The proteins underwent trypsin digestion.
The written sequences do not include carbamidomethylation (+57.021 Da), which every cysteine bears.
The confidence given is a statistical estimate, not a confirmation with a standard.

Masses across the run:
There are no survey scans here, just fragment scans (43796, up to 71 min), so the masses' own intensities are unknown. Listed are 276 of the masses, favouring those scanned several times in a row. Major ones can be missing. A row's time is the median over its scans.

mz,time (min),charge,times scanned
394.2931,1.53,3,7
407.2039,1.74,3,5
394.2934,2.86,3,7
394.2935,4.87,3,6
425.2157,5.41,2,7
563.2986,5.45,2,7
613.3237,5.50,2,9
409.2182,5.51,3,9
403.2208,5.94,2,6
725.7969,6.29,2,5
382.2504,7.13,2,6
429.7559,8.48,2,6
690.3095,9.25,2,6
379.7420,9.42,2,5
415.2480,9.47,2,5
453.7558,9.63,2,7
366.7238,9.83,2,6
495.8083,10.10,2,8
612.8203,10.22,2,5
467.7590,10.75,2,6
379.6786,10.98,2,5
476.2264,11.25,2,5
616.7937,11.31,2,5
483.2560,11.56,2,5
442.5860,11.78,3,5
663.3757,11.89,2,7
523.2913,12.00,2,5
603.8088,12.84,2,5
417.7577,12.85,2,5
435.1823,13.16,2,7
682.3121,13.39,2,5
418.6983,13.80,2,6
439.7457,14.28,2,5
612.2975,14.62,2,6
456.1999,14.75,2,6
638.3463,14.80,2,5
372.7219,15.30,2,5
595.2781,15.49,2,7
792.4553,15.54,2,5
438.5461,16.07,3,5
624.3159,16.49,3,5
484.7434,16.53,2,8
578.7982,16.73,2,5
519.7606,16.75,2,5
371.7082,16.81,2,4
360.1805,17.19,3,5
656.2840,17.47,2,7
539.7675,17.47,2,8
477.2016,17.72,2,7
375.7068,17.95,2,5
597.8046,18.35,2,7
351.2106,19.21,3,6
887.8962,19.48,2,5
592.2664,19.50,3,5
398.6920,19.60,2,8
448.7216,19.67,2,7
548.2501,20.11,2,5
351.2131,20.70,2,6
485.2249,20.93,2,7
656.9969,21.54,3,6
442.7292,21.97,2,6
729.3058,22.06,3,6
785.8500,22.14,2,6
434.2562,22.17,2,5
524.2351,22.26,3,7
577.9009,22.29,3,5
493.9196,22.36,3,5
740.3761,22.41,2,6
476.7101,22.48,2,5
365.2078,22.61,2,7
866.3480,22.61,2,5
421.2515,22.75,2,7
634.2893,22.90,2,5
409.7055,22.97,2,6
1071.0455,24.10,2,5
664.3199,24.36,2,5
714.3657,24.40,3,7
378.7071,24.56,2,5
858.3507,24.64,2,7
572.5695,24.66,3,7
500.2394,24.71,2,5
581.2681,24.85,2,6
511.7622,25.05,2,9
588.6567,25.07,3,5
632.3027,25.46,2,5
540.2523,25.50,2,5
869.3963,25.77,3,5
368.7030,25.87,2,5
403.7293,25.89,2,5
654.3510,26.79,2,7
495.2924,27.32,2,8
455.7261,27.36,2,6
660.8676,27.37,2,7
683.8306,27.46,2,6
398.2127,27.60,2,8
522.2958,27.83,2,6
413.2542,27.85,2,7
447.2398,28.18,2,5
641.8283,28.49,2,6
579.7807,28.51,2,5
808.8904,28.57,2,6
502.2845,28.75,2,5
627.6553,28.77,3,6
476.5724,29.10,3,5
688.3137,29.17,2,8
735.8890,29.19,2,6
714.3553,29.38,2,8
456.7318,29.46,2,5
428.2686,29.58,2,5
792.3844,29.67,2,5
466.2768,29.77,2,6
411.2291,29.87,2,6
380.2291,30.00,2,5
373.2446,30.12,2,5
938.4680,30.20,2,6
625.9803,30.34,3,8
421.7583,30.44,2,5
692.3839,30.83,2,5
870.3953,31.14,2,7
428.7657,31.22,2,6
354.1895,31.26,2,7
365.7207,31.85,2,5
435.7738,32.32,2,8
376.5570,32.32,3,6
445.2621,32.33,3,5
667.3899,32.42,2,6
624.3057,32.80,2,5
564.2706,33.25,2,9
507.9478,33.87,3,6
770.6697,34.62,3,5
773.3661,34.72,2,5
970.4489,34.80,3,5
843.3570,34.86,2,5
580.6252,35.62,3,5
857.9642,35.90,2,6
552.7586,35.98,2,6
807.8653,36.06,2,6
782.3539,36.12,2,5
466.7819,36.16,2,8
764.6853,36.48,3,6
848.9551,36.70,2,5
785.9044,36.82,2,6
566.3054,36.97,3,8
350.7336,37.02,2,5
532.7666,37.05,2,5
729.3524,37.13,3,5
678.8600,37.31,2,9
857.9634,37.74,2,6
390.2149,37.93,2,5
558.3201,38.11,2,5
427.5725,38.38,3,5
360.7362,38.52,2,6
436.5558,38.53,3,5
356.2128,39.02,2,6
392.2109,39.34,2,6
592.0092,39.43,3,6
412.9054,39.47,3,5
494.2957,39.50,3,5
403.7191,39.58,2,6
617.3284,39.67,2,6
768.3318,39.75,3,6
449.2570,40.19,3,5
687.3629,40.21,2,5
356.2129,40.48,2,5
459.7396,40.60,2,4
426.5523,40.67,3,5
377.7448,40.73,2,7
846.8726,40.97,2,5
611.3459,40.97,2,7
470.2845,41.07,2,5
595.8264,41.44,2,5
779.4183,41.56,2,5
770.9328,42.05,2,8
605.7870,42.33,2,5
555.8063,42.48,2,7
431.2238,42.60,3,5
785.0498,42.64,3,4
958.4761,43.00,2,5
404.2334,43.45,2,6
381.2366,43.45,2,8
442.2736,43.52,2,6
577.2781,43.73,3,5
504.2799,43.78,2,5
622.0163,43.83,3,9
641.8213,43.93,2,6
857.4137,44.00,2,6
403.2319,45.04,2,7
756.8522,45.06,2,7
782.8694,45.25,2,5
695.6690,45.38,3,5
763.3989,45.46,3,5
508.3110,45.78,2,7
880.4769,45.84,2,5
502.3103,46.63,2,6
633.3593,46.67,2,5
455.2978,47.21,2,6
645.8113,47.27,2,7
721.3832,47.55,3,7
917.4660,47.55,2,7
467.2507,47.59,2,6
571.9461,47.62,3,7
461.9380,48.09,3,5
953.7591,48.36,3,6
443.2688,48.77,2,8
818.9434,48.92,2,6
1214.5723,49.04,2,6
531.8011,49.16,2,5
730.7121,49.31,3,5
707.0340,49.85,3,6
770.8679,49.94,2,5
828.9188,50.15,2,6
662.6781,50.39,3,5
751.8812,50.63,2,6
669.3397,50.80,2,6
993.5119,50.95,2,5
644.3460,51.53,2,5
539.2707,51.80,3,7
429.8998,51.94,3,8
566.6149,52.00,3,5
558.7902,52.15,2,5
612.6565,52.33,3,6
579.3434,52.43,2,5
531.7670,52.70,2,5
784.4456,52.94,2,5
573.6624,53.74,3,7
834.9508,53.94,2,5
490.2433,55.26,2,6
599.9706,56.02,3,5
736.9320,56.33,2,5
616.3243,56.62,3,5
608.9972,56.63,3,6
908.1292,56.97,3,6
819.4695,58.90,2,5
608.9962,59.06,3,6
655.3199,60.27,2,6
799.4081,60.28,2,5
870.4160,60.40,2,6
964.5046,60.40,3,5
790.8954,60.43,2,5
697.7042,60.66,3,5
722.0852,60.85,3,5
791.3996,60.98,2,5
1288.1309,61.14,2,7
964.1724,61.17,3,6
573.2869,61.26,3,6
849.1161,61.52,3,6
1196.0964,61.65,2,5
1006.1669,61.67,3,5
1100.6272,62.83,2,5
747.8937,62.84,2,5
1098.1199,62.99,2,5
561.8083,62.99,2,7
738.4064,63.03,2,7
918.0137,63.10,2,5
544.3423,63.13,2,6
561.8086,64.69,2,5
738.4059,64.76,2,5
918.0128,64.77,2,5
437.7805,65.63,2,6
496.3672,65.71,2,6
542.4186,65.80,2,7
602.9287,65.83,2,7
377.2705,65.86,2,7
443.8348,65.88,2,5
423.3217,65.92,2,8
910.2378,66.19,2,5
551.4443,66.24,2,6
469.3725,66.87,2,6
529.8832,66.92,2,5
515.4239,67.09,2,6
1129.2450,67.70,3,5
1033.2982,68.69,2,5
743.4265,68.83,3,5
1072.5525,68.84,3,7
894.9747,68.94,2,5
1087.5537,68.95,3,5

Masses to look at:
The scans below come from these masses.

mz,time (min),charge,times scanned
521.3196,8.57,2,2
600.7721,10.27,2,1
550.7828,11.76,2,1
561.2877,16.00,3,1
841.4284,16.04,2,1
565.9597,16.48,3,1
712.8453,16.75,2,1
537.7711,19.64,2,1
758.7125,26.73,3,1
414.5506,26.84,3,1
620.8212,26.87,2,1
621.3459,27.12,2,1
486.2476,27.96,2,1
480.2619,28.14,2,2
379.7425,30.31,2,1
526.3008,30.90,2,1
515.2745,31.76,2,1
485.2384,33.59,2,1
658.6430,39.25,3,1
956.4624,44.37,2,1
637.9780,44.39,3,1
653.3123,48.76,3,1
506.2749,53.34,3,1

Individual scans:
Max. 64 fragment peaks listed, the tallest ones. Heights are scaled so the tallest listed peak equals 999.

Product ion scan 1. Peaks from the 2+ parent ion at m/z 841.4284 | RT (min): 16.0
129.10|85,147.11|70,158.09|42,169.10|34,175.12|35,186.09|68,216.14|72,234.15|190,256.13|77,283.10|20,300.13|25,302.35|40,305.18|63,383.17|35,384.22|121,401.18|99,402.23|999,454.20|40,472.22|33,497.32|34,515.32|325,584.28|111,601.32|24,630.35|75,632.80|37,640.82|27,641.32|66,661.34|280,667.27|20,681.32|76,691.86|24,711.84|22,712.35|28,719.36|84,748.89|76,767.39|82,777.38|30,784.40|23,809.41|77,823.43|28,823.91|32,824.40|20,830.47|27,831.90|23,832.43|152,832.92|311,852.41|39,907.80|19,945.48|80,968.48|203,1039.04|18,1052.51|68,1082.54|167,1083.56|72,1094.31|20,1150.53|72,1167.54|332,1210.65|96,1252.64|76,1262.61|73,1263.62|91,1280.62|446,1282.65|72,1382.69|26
Sequence: NANTAKHDTVDIPASK
Confidence: 0.99
Not ruled out: none close
Identified fragments: 129.10 -> y1-18, 147.11 -> y1, 158.09 -> a2, 169.10 -> internal PA, 186.09 -> b2, 216.14 -> y2-18, 234.15 -> y2, 256.13 -> internal PAS, 283.10 -> b3-17, 300.13 -> b3, 305.18 -> y3, 383.17 -> b4-18, 384.22 -> y4-18, 401.18 -> b4, 402.23 -> y4, 454.20 -> b5-18, 472.22 -> b5, 497.32 -> y5-18, 515.32 -> y5, 584.28 -> b11^2+, 630.35 -> y6, 640.82 -> b12^2+, 691.86 -> y13^2+, 719.36 -> b7-18, 748.89 -> y14^2+, 784.40 -> y15^2+, 824.40 -> a8, 830.47 -> y8, 832.43 -> precursor-18^2+, 832.92 -> precursor-17^2+, 852.41 -> b8, 945.48 -> y9, 1052.51 -> b10, 1082.54 -> y10, 1150.53 -> b11-17, 1167.54 -> b11, 1210.65 -> y11, 1262.61 -> b12-18, 1263.62 -> b12-17, 1280.62 -> b12

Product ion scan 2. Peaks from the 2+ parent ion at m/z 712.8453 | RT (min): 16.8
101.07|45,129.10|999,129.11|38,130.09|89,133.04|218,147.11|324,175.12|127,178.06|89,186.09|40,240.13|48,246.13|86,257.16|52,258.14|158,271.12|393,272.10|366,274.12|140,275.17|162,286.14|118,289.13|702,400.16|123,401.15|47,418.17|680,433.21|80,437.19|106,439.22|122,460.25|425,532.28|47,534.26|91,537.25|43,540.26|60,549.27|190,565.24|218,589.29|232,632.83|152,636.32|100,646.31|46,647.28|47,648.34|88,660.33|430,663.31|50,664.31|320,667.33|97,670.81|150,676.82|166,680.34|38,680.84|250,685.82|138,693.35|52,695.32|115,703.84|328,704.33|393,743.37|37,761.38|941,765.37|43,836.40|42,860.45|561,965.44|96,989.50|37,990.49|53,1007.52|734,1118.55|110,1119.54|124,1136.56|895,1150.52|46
Sequence: CKEFVTAEGQQK
Confidence: 0.99
Not ruled out: none close
Identified fragments: 101.07 -> imm(Q), 129.10 -> y1-18, 130.09 -> y1-17, 133.04 -> a1, 147.11 -> y1, 186.09 -> internal GQ, 257.16 -> y2-18, 258.14 -> y2-17, 271.12 -> b2-18, 272.10 -> b2-17, 275.17 -> y2, 289.13 -> b2, 400.16 -> b3-18, 401.15 -> b3-17, 418.17 -> b3, 460.25 -> y4, 537.25 -> a4, 565.24 -> b4, 589.29 -> y5, 632.83 -> y11^2+, 636.32 -> a5, 647.28 -> b5-17, 660.33 -> y6, 664.31 -> b5, 703.84 -> precursor-18^2+, 704.33 -> precursor-17^2+, 743.37 -> y7-18, 761.38 -> y7, 836.40 -> b7, 860.45 -> y8, 965.44 -> b8, 989.50 -> y9-18, 990.49 -> y9-17, 1007.52 -> y9, 1118.55 -> y10-18, 1119.54 -> y10-18 13C, 1136.56 -> y10, 1150.52 -> b10

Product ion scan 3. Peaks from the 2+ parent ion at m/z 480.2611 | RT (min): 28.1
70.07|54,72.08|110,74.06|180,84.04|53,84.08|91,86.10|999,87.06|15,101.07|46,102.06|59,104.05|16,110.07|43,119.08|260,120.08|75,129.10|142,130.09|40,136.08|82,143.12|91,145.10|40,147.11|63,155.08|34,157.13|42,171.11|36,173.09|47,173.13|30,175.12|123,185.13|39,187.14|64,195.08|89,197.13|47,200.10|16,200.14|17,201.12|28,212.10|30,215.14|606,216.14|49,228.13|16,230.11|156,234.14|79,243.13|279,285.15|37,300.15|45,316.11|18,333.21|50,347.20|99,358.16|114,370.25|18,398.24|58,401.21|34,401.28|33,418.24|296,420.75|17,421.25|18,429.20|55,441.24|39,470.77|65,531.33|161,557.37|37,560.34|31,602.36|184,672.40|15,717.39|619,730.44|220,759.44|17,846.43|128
Sequence: LEDALAATR
Confidence: 0.99
Not ruled out: none close
Identified fragments: 74.06 -> imm(T), 84.04 -> imm(E-18), 86.10 -> imm(L/I), 102.06 -> imm(E), 145.10 -> internal AT-28, 155.08 -> internal AT-18, 157.13 -> internal AL-28, 173.09 -> internal AT, 175.12 -> y1, 185.13 -> internal AL, 215.14 -> a2, 243.13 -> b2, 300.15 -> internal DAL, 316.11 -> internal EDA, 347.20 -> y3, 358.16 -> b3, 418.24 -> y4, 429.20 -> b4, 531.33 -> y5, 602.36 -> y6, 717.39 -> y7, 846.43 -> y8

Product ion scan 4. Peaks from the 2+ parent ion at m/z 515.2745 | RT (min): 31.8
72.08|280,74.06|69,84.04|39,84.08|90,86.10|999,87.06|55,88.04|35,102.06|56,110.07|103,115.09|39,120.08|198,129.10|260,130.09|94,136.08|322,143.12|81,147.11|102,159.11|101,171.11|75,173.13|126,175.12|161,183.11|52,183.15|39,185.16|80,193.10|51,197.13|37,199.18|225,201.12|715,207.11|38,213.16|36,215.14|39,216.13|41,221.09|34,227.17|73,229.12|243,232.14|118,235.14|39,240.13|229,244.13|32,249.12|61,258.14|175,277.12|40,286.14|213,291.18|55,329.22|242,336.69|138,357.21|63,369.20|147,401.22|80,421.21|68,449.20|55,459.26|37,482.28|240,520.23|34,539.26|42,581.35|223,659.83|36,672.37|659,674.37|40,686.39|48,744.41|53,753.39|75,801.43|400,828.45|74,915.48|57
Sequence: DLGYVIHGR
Confidence: 0.99
Not ruled out: none close
Identified fragments: 72.08 -> imm(V), 86.10 -> imm(L/I), 88.04 -> a1, 110.07 -> imm(H), 136.08 -> imm(Y), 143.12 -> internal LG-28, 171.11 -> internal LG, 175.12 -> y1, 185.16 -> internal VI-28, 193.10 -> internal GY-28, 201.12 -> a2, 213.16 -> internal VI, 221.09 -> internal GY, 229.12 -> b2, 232.14 -> y2, 258.14 -> a3, 286.14 -> b3, 291.18 -> y5^2+, 369.20 -> y3, 401.22 -> y7^2+, 421.21 -> a4, 449.20 -> b4, 482.28 -> y4, 581.35 -> y5, 744.41 -> y6, 801.43 -> y7

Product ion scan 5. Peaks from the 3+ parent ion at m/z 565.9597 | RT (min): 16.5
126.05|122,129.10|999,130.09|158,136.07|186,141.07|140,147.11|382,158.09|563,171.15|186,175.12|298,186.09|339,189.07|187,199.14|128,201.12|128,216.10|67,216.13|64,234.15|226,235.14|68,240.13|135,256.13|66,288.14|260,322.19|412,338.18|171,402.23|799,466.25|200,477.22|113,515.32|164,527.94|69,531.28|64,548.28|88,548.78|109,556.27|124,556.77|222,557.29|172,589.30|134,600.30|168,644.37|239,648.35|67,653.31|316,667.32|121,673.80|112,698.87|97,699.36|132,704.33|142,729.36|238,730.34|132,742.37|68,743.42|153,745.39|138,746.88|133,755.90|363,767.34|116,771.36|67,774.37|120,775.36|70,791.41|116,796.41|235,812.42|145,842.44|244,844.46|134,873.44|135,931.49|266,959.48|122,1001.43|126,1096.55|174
Sequence: no reliable match

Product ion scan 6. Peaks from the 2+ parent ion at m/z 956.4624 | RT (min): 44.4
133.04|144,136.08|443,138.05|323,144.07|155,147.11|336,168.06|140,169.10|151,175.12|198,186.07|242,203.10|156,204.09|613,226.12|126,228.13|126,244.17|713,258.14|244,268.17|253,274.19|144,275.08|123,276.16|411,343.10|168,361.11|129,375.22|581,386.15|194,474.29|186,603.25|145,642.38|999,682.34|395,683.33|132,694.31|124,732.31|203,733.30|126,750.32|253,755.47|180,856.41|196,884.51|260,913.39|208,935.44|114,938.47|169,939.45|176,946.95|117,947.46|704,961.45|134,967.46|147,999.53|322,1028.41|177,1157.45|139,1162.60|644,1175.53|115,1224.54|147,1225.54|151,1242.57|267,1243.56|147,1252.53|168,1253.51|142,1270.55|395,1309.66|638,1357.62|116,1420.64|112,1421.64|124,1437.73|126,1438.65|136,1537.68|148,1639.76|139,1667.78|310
Sequence: EACNKFYDELPAVVEK
Confidence: 0.99
Not ruled out: none close
Identified fragments: 133.04 -> imm(C(cam)), 136.08 -> imm(Y), 147.11 -> y1, 169.10 -> internal PA, 258.14 -> y2-18, 268.17 -> internal PAV, 275.08 -> internal CN, 276.16 -> y2, 343.10 -> b3-18, 361.11 -> b3, 375.22 -> y3, 474.29 -> y4, 603.25 -> b5, 642.38 -> y6, 732.31 -> b6-18, 733.30 -> b6-17, 750.32 -> b6, 755.47 -> y7, 856.41 -> y14^2+, 884.51 -> y8, 913.39 -> b7, 947.46 -> precursor-18^2+, 999.53 -> y9, 1028.41 -> b8, 1157.45 -> b9, 1162.60 -> y10, 1252.53 -> b10-18, 1253.51 -> b10-17, 1270.55 -> b10, 1309.66 -> y11, 1420.64 -> b12-18, 1421.64 -> b12-18 13C, 1438.65 -> b12, 1537.68 -> b13

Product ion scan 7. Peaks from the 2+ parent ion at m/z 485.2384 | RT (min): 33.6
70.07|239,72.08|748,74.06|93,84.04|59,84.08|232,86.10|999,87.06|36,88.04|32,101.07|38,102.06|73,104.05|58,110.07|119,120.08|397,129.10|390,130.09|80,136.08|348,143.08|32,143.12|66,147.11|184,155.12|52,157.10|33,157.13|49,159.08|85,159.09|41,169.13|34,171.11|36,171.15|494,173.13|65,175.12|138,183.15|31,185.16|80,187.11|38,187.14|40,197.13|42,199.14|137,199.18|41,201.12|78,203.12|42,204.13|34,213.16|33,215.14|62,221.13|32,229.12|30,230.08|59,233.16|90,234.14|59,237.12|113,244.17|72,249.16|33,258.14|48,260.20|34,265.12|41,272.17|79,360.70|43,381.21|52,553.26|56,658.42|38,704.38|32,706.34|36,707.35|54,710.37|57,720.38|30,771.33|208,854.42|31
Sequence: VVSMGDFSK
Confidence: 0.99
Not ruled out: none close
Identified fragments: 72.08 -> imm(V), 84.08 -> imm(K-17), 88.04 -> imm(D), 104.05 -> imm(M), 120.08 -> imm(F), 129.10 -> y1-18, 130.09 -> y1-17, 147.11 -> y1, 171.15 -> a2, 199.14 -> b2, 234.14 -> y2, 381.21 -> y3, 553.26 -> y5, 771.33 -> y7

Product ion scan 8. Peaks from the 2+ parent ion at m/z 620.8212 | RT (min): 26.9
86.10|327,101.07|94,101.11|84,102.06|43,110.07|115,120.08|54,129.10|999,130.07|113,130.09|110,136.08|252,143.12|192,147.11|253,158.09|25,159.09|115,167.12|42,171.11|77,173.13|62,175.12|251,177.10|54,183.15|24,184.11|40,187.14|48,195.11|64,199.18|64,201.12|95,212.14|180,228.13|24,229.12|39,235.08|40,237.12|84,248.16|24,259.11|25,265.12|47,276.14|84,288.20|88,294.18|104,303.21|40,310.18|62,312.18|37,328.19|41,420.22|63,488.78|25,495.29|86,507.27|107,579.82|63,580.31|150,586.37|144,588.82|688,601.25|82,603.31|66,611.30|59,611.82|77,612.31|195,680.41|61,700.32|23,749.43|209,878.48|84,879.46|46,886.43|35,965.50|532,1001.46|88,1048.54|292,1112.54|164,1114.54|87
Sequence: KM(ox)SEYGLQLR
Confidence: 0.99
Not ruled out: none close
Identified fragments: 86.10 -> imm(L/I), 101.07 -> imm(Q), 101.11 -> a1, 102.06 -> imm(E), 136.08 -> imm(Y), 158.09 -> y1-17, 175.12 -> y1, 212.14 -> b2-64, 259.11 -> b2-17, 276.14 -> b2, 288.20 -> y2, 586.37 -> y5, 588.82 -> precursor-64^2+, 611.82 -> precursor-18^2+, 612.31 -> precursor-17^2+, 749.43 -> y6, 878.48 -> y7, 965.50 -> y8, 1048.54 -> y9-64, 1112.54 -> y9

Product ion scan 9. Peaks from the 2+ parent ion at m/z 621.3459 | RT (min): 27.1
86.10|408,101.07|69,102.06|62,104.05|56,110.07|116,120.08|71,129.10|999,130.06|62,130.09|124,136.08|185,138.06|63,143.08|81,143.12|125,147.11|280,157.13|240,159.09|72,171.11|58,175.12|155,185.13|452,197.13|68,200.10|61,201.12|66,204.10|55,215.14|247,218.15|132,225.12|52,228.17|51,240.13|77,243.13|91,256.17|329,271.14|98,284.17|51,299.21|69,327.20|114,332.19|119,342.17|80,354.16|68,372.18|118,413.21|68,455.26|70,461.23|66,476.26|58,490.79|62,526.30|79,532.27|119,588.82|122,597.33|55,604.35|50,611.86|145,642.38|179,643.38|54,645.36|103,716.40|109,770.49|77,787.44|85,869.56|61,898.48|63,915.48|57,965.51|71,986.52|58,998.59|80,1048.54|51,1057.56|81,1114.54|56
Sequence: LAAAQAAIAEKNA
Confidence: 0.99
Not ruled out: none close
Identified fragments: 86.10 -> imm(L/I), 101.07 -> imm(Q), 102.06 -> imm(E), 157.13 -> a2, 185.13 -> b2, 204.10 -> y2, 228.17 -> a3, 256.17 -> b3, 271.14 -> internal AAQ, 299.21 -> a4, 327.20 -> b4, 332.19 -> y3, 455.26 -> b5, 461.23 -> y4, 526.30 -> b6, 532.27 -> y5, 597.33 -> b7, 645.36 -> y6, 716.40 -> y7, 787.44 -> y8, 898.48 -> y9-17, 915.48 -> y9, 986.52 -> y10, 1057.56 -> y11

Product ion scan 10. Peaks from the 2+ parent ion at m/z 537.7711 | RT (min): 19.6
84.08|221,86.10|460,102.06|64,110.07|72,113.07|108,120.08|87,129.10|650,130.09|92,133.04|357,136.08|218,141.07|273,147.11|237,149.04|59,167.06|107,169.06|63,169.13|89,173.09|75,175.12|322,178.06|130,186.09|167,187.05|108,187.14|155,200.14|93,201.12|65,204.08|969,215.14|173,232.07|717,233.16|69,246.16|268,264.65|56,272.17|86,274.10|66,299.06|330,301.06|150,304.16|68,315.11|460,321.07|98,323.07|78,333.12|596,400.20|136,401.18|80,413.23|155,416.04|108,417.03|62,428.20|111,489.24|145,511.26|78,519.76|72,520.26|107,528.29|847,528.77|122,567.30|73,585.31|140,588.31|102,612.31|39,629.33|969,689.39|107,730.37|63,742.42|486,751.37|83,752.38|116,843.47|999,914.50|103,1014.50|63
Sequence: CATITPNAAR
Confidence: 0.99
Not ruled out: none close
Identified fragments: 86.10 -> imm(L/I), 133.04 -> a1, 173.09 -> internal AT, 175.12 -> y1, 186.09 -> internal NA, 187.14 -> internal TI-28, 204.08 -> a2, 215.14 -> internal TI, 232.07 -> b2, 246.16 -> y2, 264.65 -> y5^2+, 315.11 -> b3-18, 333.12 -> b3, 413.23 -> y8-18^2+, 428.20 -> b4-18, 511.26 -> y5-17, 528.29 -> y5, 528.77 -> precursor-18^2+, 612.31 -> y6-17, 629.33 -> y6, 742.42 -> y7, 843.47 -> y8, 914.50 -> y9

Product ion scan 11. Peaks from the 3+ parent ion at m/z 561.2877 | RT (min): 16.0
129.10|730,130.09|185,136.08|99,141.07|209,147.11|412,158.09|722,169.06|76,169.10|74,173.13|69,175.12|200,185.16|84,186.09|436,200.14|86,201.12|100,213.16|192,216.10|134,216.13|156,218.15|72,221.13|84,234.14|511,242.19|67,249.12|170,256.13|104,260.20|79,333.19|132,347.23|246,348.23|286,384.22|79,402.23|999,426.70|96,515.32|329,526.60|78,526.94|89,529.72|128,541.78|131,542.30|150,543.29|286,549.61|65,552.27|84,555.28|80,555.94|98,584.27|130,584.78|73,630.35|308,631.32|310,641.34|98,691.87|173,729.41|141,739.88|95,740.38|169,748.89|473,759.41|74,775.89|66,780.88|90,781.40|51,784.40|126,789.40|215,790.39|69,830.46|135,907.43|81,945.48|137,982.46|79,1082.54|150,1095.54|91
The same neutral mass as scan 1, in a different charge state and at about the same time. The peaks in common include that scan's y5, y6, y8, y9, y10, y13^2+, y14^2+ and y15^2+.
Sequence: NANTAKHDTVDIPASK
Confidence: 0.99
Not ruled out: none close
Identified fragments: 129.10 -> y1-18, 130.09 -> y1-17, 147.11 -> y1, 158.09 -> a2, 169.06 -> b2-17, 169.10 -> internal PA, 173.13 -> internal TV-28, 186.09 -> b2, 200.14 -> internal AK, 201.12 -> internal TV, 216.10 -> internal NT, 216.13 -> y2-18, 234.14 -> y2, 256.13 -> internal PAS, 384.22 -> y4-18, 402.23 -> y4, 426.70 -> b8^2+, 515.32 -> y5, 541.78 -> y10^2+, 555.28 -> precursor-18^3+, 584.27 -> b11^2+, 630.35 -> y6, 641.34 -> y12^2+, 691.87 -> y13^2+, 729.41 -> y7, 739.88 -> y14-18^2+, 740.38 -> y14-17^2+, 748.89 -> y14^2+, 775.89 -> y15-17^2+, 784.40 -> y15^2+, 830.46 -> y8, 945.48 -> y9, 1082.54 -> y10

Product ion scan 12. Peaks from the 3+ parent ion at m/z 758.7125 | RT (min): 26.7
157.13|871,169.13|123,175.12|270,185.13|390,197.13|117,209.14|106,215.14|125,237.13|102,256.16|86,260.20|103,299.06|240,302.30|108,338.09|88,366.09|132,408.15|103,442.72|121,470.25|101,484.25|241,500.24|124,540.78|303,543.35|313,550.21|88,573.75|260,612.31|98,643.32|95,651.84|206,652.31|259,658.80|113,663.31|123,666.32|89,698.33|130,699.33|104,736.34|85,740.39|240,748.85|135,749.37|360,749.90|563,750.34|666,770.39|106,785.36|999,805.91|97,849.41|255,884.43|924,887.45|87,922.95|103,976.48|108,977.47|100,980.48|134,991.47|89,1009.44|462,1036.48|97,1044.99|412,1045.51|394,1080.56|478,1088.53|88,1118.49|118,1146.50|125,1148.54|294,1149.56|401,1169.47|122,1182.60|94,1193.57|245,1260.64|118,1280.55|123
Sequence: IEEEYAKTETPVVSNNSAHR
Confidence: 0.90
Not ruled out: none close
Identified fragments: 175.12 -> y1, 215.14 -> a2, 442.72 -> y8^2+, 470.25 -> y4, 540.78 -> y10^2+, 698.33 -> y6, 770.39 -> y14^2+, 785.36 -> y7, 805.91 -> y15^2+, 884.43 -> y8, 887.45 -> y16^2+, 1080.56 -> y10

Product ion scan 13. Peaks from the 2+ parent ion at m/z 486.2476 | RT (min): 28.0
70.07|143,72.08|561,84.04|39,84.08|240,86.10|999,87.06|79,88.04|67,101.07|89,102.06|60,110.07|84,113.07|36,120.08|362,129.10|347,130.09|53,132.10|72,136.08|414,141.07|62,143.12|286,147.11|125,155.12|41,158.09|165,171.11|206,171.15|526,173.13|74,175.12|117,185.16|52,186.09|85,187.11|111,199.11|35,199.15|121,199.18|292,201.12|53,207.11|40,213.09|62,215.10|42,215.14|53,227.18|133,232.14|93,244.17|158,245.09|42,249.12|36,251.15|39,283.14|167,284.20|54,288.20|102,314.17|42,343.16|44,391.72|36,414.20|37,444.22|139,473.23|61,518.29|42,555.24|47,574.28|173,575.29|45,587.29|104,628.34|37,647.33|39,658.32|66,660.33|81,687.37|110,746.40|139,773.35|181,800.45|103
Sequence: VVDAPDMPK
Confidence: 0.99
Not ruled out: none close
Identified fragments: 70.07 -> imm(P), 72.08 -> imm(V), 84.08 -> imm(K-17), 88.04 -> imm(D), 129.10 -> y1-18, 130.09 -> y1-17, 147.11 -> y1, 171.15 -> a2, 199.15 -> b2, 244.17 -> y2, 314.17 -> b3, 587.29 -> y5, 658.32 -> y6, 773.35 -> y7

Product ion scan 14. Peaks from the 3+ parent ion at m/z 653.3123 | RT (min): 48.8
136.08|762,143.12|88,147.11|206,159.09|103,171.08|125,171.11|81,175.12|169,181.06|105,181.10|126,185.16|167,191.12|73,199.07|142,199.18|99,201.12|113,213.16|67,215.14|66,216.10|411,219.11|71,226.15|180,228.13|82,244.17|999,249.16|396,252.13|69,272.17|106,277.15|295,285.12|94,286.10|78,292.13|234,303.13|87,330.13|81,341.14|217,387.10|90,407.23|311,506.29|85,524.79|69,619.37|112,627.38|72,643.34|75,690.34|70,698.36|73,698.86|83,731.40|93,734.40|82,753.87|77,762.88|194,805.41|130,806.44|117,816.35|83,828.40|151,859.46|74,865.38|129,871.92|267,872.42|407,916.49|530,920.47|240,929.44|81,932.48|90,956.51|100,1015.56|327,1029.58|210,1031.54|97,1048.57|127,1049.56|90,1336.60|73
Sequence: TNSMEEAFKDADIVYPK
Confidence: 0.99
Not ruled out: none close
Identified fragments: 136.08 -> imm(Y), 147.11 -> y1, 185.16 -> internal IV-28, 191.12 -> internal AF-28, 199.07 -> b2-17, 213.16 -> internal IV, 216.10 -> b2, 219.11 -> internal AF, 226.15 -> y2-18, 244.17 -> y2, 285.12 -> b3-18, 286.10 -> b3-17, 303.13 -> b3, 330.13 -> internal EEA, 407.23 -> y3, 506.29 -> y4, 524.79 -> y9^2+, 619.37 -> y5, 698.36 -> y12^2+, 698.86 -> y12^2+ 13C, 734.40 -> y6, 753.87 -> y13-18^2+, 762.88 -> y13^2+, 828.40 -> y14^2+, 871.92 -> y15^2+, 872.42 -> y15^2+ 13C, 920.47 -> y8, 1031.54 -> y9-17, 1048.57 -> y9

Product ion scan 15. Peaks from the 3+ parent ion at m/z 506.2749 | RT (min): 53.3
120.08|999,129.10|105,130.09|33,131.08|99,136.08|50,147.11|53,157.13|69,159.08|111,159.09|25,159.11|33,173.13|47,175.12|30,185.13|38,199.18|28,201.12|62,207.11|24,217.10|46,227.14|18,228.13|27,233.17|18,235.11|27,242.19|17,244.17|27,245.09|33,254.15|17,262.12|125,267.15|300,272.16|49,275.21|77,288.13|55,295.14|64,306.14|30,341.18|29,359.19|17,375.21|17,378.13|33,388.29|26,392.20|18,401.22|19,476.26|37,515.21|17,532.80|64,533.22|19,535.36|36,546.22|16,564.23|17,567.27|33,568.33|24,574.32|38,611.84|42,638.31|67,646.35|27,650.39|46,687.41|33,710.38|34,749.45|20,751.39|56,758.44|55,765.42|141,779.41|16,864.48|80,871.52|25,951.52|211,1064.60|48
Sequence: FFSALSVDDFIKK
Confidence: 0.99
Not ruled out: none close
Identified fragments: 120.08 -> imm(F), 129.10 -> y1-18, 130.09 -> y1-17, 131.08 -> internal SA-28, 147.11 -> y1, 157.13 -> internal AL-28, 159.08 -> internal SA, 173.13 -> internal LS-28, 185.13 -> internal AL, 201.12 -> internal LS, 207.11 -> internal FS-28, 217.10 -> internal FS-18, 235.11 -> internal FS, 242.19 -> internal IK, 254.15 -> internal SAL-18, 267.15 -> a2, 272.16 -> internal SAL, 275.21 -> y2, 288.13 -> internal FSA-18, 295.14 -> b2, 306.14 -> internal FSA, 359.19 -> internal SALS, 378.13 -> internal DDF, 388.29 -> y3, 476.26 -> y8^2+, 532.80 -> y9^2+, 535.36 -> y4, 568.33 -> y10^2+, 611.84 -> y11^2+, 650.39 -> y5, 765.42 -> y6, 864.48 -> y7, 951.52 -> y8, 1064.60 -> y9

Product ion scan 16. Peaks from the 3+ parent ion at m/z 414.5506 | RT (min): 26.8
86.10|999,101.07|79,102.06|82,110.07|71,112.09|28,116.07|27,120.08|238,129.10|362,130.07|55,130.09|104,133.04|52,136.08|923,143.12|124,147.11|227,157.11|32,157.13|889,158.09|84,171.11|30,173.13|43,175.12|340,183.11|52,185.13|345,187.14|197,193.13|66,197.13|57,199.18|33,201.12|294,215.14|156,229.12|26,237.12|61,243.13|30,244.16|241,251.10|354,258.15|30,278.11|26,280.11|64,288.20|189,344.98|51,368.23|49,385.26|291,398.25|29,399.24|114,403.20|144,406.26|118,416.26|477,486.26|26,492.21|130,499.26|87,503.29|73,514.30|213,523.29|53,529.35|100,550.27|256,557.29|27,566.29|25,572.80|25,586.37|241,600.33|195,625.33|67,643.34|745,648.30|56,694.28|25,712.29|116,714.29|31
Sequence: KM(ox)SEYGLQLR selected as M+1
Confidence: 0.99
Not ruled out: none close
Identified fragments: 86.10 -> imm(L/I), 101.07 -> imm(Q), 102.06 -> imm(E), 112.09 -> imm(R-17), 136.08 -> imm(Y), 157.11 -> y1-18, 158.09 -> y1-17, 175.12 -> y1, 288.20 -> y2, 398.25 -> y3-18, 399.24 -> y3-17, 416.26 -> y3, 492.21 -> b4, 529.35 -> y4, 586.37 -> y5, 648.30 -> b6-64, 694.28 -> b6-18, 712.29 -> b6

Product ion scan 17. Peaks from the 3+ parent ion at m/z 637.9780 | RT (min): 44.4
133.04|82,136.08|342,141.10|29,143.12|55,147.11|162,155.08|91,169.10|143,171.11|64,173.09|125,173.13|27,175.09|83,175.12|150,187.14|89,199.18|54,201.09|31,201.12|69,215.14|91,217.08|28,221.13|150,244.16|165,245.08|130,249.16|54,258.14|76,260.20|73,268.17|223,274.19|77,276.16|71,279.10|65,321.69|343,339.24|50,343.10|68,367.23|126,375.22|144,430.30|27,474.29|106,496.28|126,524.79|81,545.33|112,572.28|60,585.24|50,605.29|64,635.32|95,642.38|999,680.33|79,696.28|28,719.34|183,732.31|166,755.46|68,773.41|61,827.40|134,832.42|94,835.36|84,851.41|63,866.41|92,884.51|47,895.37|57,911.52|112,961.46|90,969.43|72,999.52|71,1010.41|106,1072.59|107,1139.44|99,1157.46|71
Same neutral mass as scan 6, at another charge and at about the same time. Shared peaks include that scan's b9, y1, y2, y3, y4, y6, y7 and y8.
Sequence: EACNKFYDELPAVVEK
Confidence: 0.99
Not ruled out: none close
Identified fragments: 133.04 -> imm(C(cam)), 136.08 -> imm(Y), 141.10 -> internal PA-28, 143.12 -> internal AV-28, 147.11 -> y1, 169.10 -> internal PA, 171.11 -> internal AV, 173.09 -> a2, 201.09 -> b2, 217.08 -> internal DE-28, 245.08 -> internal DE, 258.14 -> y2-18, 268.17 -> internal PAV, 276.16 -> y2, 279.10 -> internal YD, 321.69 -> y6^2+, 343.10 -> b3-18, 367.23 -> internal PAVV, 375.22 -> y3, 474.29 -> y4, 496.28 -> internal PAVVE, 545.33 -> y5, 585.24 -> b5-18, 642.38 -> y6, 732.31 -> b6-18, 755.46 -> y7, 884.51 -> y8, 895.37 -> b7-18, 1010.41 -> b8-18, 1139.44 -> b9-18, 1157.46 -> b9

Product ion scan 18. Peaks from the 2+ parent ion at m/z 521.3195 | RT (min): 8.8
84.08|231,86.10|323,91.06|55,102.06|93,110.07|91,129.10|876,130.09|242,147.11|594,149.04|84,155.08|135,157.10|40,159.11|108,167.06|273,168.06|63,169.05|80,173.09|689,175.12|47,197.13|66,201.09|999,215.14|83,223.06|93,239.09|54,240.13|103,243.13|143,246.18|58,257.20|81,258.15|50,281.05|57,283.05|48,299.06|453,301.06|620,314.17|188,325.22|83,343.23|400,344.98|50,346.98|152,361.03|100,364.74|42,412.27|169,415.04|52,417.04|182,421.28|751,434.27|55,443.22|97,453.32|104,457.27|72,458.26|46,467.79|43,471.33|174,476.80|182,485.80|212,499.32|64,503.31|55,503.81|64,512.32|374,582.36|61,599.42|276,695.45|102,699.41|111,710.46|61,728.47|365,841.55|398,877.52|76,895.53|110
Sequence: AELEKKPVK
Confidence: 0.50
Not ruled out: AEIEKKPVK, probability 0.50
I/L variants: identical fragment masses.
Identified fragments, taking the likeliest candidate: 84.08 -> imm(K-17), 86.10 -> imm(L/I), 102.06 -> imm(E), 129.10 -> y1-18, 130.09 -> y1-17, 147.11 -> y1, 173.09 -> a2, 197.13 -> internal PV, 201.09 -> b2, 215.14 -> internal EL-28, 240.13 -> internal EK-18, 243.13 -> internal EL, 246.18 -> y2, 257.20 -> internal KK, 258.15 -> internal EK, 314.17 -> b3, 325.22 -> y3-18, 343.23 -> y3, 364.74 -> y6^2+, 412.27 -> y7-18^2+, 421.28 -> y7^2+, 443.22 -> b4, 453.32 -> y4-18, 471.33 -> y4, 476.80 -> y8-18^2+, 485.80 -> y8^2+, 499.32 -> internal LEKK, 512.32 -> precursor-18^2+, 599.42 -> y5, 699.41 -> b6, 710.46 -> y6-18, 728.47 -> y6, 841.55 -> y7, 877.52 -> b8-18, 895.53 -> b8

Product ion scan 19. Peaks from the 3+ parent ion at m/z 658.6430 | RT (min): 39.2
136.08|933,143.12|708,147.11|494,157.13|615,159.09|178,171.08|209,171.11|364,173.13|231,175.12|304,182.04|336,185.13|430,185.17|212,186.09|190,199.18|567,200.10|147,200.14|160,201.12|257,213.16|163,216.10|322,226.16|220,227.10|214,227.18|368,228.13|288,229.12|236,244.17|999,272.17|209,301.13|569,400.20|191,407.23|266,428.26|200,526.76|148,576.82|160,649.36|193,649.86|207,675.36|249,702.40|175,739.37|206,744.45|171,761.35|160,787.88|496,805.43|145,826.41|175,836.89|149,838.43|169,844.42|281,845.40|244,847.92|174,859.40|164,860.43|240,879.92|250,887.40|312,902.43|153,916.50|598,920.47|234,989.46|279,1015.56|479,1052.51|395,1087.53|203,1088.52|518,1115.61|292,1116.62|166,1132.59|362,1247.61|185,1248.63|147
Relative to scan 14, the neutral mass is about 15.99 Da heavier. Shared peaks include that scan's b2, y1, y2, y3 and y8. Shifted by that mass, divided by the ion's charge: scan 14's y15^2+ to 879.92.
Sequence: TNSM(ox)EEAFKDADIVYPK
Confidence: 0.90
Not ruled out: none close
Identified fragments: 136.08 -> imm(Y), 147.11 -> y1, 216.10 -> b2, 226.16 -> y2-18, 244.17 -> y2, 407.23 -> y3, 847.92 -> y15-64^2+, 879.92 -> y15^2+, 920.47 -> y8

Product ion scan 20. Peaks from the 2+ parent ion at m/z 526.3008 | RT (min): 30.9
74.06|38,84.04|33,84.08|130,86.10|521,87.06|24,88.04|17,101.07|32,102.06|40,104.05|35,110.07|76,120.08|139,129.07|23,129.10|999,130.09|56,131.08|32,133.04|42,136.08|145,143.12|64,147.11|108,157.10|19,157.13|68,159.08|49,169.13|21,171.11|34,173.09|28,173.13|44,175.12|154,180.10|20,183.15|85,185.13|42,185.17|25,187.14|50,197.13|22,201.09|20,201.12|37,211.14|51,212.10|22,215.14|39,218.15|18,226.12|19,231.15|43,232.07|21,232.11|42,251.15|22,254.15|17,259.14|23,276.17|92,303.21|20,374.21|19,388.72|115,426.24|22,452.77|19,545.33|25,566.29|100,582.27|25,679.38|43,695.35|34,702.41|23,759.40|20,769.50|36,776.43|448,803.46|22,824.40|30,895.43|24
Sequence: FKPIYIDR
Confidence: 0.95
Not ruled out: none close
Identified fragments: 84.08 -> imm(K-17), 86.10 -> imm(L/I), 88.04 -> imm(D), 120.08 -> imm(F), 136.08 -> imm(Y), 175.12 -> y1, 259.14 -> b2-17, 276.17 -> b2, 374.21 -> internal PIY, 388.72 -> y6^2+, 452.77 -> y7^2+, 566.29 -> y4, 679.38 -> y5, 759.40 -> y6-17, 776.43 -> y6

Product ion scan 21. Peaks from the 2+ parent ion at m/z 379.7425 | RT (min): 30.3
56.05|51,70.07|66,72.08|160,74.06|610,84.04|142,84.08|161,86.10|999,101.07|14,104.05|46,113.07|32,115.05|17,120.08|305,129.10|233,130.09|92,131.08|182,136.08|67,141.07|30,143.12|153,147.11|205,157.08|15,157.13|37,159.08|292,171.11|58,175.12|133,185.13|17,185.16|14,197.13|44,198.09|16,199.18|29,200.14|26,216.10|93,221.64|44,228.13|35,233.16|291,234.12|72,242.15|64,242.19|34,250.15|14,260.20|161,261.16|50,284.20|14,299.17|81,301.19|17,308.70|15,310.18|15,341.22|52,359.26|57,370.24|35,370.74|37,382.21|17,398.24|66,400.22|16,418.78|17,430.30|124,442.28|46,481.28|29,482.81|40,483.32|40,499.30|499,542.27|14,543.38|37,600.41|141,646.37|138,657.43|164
Sequence: TGGLAVLK
Confidence: 0.65
Not ruled out: TGGIAVLK, probability 0.35
I/L variants: identical fragment masses.
Identified fragments, taking the likeliest candidate: 72.08 -> imm(V), 74.06 -> a1, 84.08 -> imm(K-17), 86.10 -> imm(L/I), 115.05 -> internal GG, 129.10 -> y1-18, 130.09 -> y1-17, 131.08 -> a2, 141.07 -> b2-18, 143.12 -> internal GL-28, 147.11 -> y1, 157.13 -> internal LA-28, 159.08 -> b2, 171.11 -> internal GL, 185.13 -> internal LA, 198.09 -> b3-18, 216.10 -> b3, 228.13 -> internal GGL, 242.15 -> internal GLA, 242.19 -> y2-18, 260.20 -> y2, 284.20 -> internal LAV, 299.17 -> internal GGLA, 341.22 -> internal GLAV, 359.26 -> y3, 370.74 -> precursor-18^2+, 382.21 -> b5-18, 400.22 -> b5, 430.30 -> y4, 481.28 -> b6-18, 543.38 -> y5, 600.41 -> y6, 657.43 -> y7

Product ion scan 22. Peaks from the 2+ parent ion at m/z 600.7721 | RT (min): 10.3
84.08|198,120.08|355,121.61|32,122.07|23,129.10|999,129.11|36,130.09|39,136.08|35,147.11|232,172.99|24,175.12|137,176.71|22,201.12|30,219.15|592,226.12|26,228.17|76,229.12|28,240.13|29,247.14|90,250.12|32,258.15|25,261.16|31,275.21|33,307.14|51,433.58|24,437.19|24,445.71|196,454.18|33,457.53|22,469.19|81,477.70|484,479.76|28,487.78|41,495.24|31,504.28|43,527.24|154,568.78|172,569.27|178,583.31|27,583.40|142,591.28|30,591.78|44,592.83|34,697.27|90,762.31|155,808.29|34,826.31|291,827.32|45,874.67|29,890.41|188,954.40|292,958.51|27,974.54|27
Sequence: FVKENEM(ox)CK
Confidence: 0.99
Not ruled out: none close
Identified fragments: 84.08 -> imm(K-17), 120.08 -> imm(F), 129.10 -> y1-18, 130.09 -> y1-17, 147.11 -> y1, 219.15 -> a2, 228.17 -> internal VK, 240.13 -> internal KE-18, 247.14 -> b2, 258.15 -> internal KE, 307.14 -> y2, 445.71 -> y7-64^2+, 454.18 -> y3, 469.19 -> y7-17^2+, 477.70 -> y7^2+, 495.24 -> y8-64^2+, 504.28 -> b4, 527.24 -> y8^2+, 697.27 -> y5, 762.31 -> y6-64, 808.29 -> y6-18, 826.31 -> y6, 890.41 -> y7-64, 954.40 -> y7

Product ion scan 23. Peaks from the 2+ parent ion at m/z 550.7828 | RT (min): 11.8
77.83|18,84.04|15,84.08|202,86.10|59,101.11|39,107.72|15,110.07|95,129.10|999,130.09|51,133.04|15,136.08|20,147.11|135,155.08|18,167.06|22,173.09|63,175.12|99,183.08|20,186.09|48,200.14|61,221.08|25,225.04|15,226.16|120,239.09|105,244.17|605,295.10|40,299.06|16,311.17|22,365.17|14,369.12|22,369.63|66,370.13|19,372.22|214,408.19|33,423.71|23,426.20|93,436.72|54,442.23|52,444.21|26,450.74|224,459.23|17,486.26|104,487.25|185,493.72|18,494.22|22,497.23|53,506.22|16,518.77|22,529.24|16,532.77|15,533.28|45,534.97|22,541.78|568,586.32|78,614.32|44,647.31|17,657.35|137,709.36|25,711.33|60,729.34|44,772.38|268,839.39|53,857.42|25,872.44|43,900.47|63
Sequence: EAKDAVDGAPK
Confidence: 0.99
Not ruled out: none close
Identified fragments: 84.04 -> imm(E-18), 84.08 -> imm(K-17), 101.11 -> imm(K), 129.10 -> y1-18, 130.09 -> y1-17, 147.11 -> y1, 173.09 -> a2, 183.08 -> b2-18, 200.14 -> internal AK, 226.16 -> y2-18, 244.17 -> y2, 311.17 -> b3-18, 365.17 -> b7^2+, 372.22 -> y4, 426.20 -> b4-18, 442.23 -> y9-17^2+, 444.21 -> b4, 450.74 -> y9^2+, 486.26 -> y10^2+, 487.25 -> y5, 497.23 -> b5-18, 541.78 -> precursor-18^2+, 586.32 -> y6, 614.32 -> b6, 657.35 -> y7, 711.33 -> b7-18, 729.34 -> b7, 772.38 -> y8, 839.39 -> b9-18, 900.47 -> y9

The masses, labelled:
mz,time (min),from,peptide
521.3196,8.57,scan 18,AELEKKPVK (I or L uncertain)
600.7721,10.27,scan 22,FVKENEM(ox)CK
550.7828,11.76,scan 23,EAKDAVDGAPK
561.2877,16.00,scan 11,NANTAKHDTVDIPASK
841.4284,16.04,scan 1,NANTAKHDTVDIPASK
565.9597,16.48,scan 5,unlabelled
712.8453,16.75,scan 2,CKEFVTAEGQQK
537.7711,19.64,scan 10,CATITPNAAR
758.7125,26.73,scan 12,IEEEYAKTETPVVSNNSAHR
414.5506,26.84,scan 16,KM(ox)SEYGLQLR selected as M+1
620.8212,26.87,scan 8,KM(ox)SEYGLQLR
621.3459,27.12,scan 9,LAAAQAAIAEKNA
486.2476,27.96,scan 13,VVDAPDMPK
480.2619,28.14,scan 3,LEDALAATR
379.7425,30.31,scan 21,TGGLAVLK (I or L uncertain)
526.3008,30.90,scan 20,FKPIYIDR
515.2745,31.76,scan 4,DLGYVIHGR
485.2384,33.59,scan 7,VVSMGDFSK
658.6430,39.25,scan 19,TNSM(ox)EEAFKDADIVYPK
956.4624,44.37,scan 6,EACNKFYDELPAVVEK
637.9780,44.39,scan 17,EACNKFYDELPAVVEK
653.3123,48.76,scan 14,TNSMEEAFKDADIVYPK
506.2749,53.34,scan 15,FFSALSVDDFIKK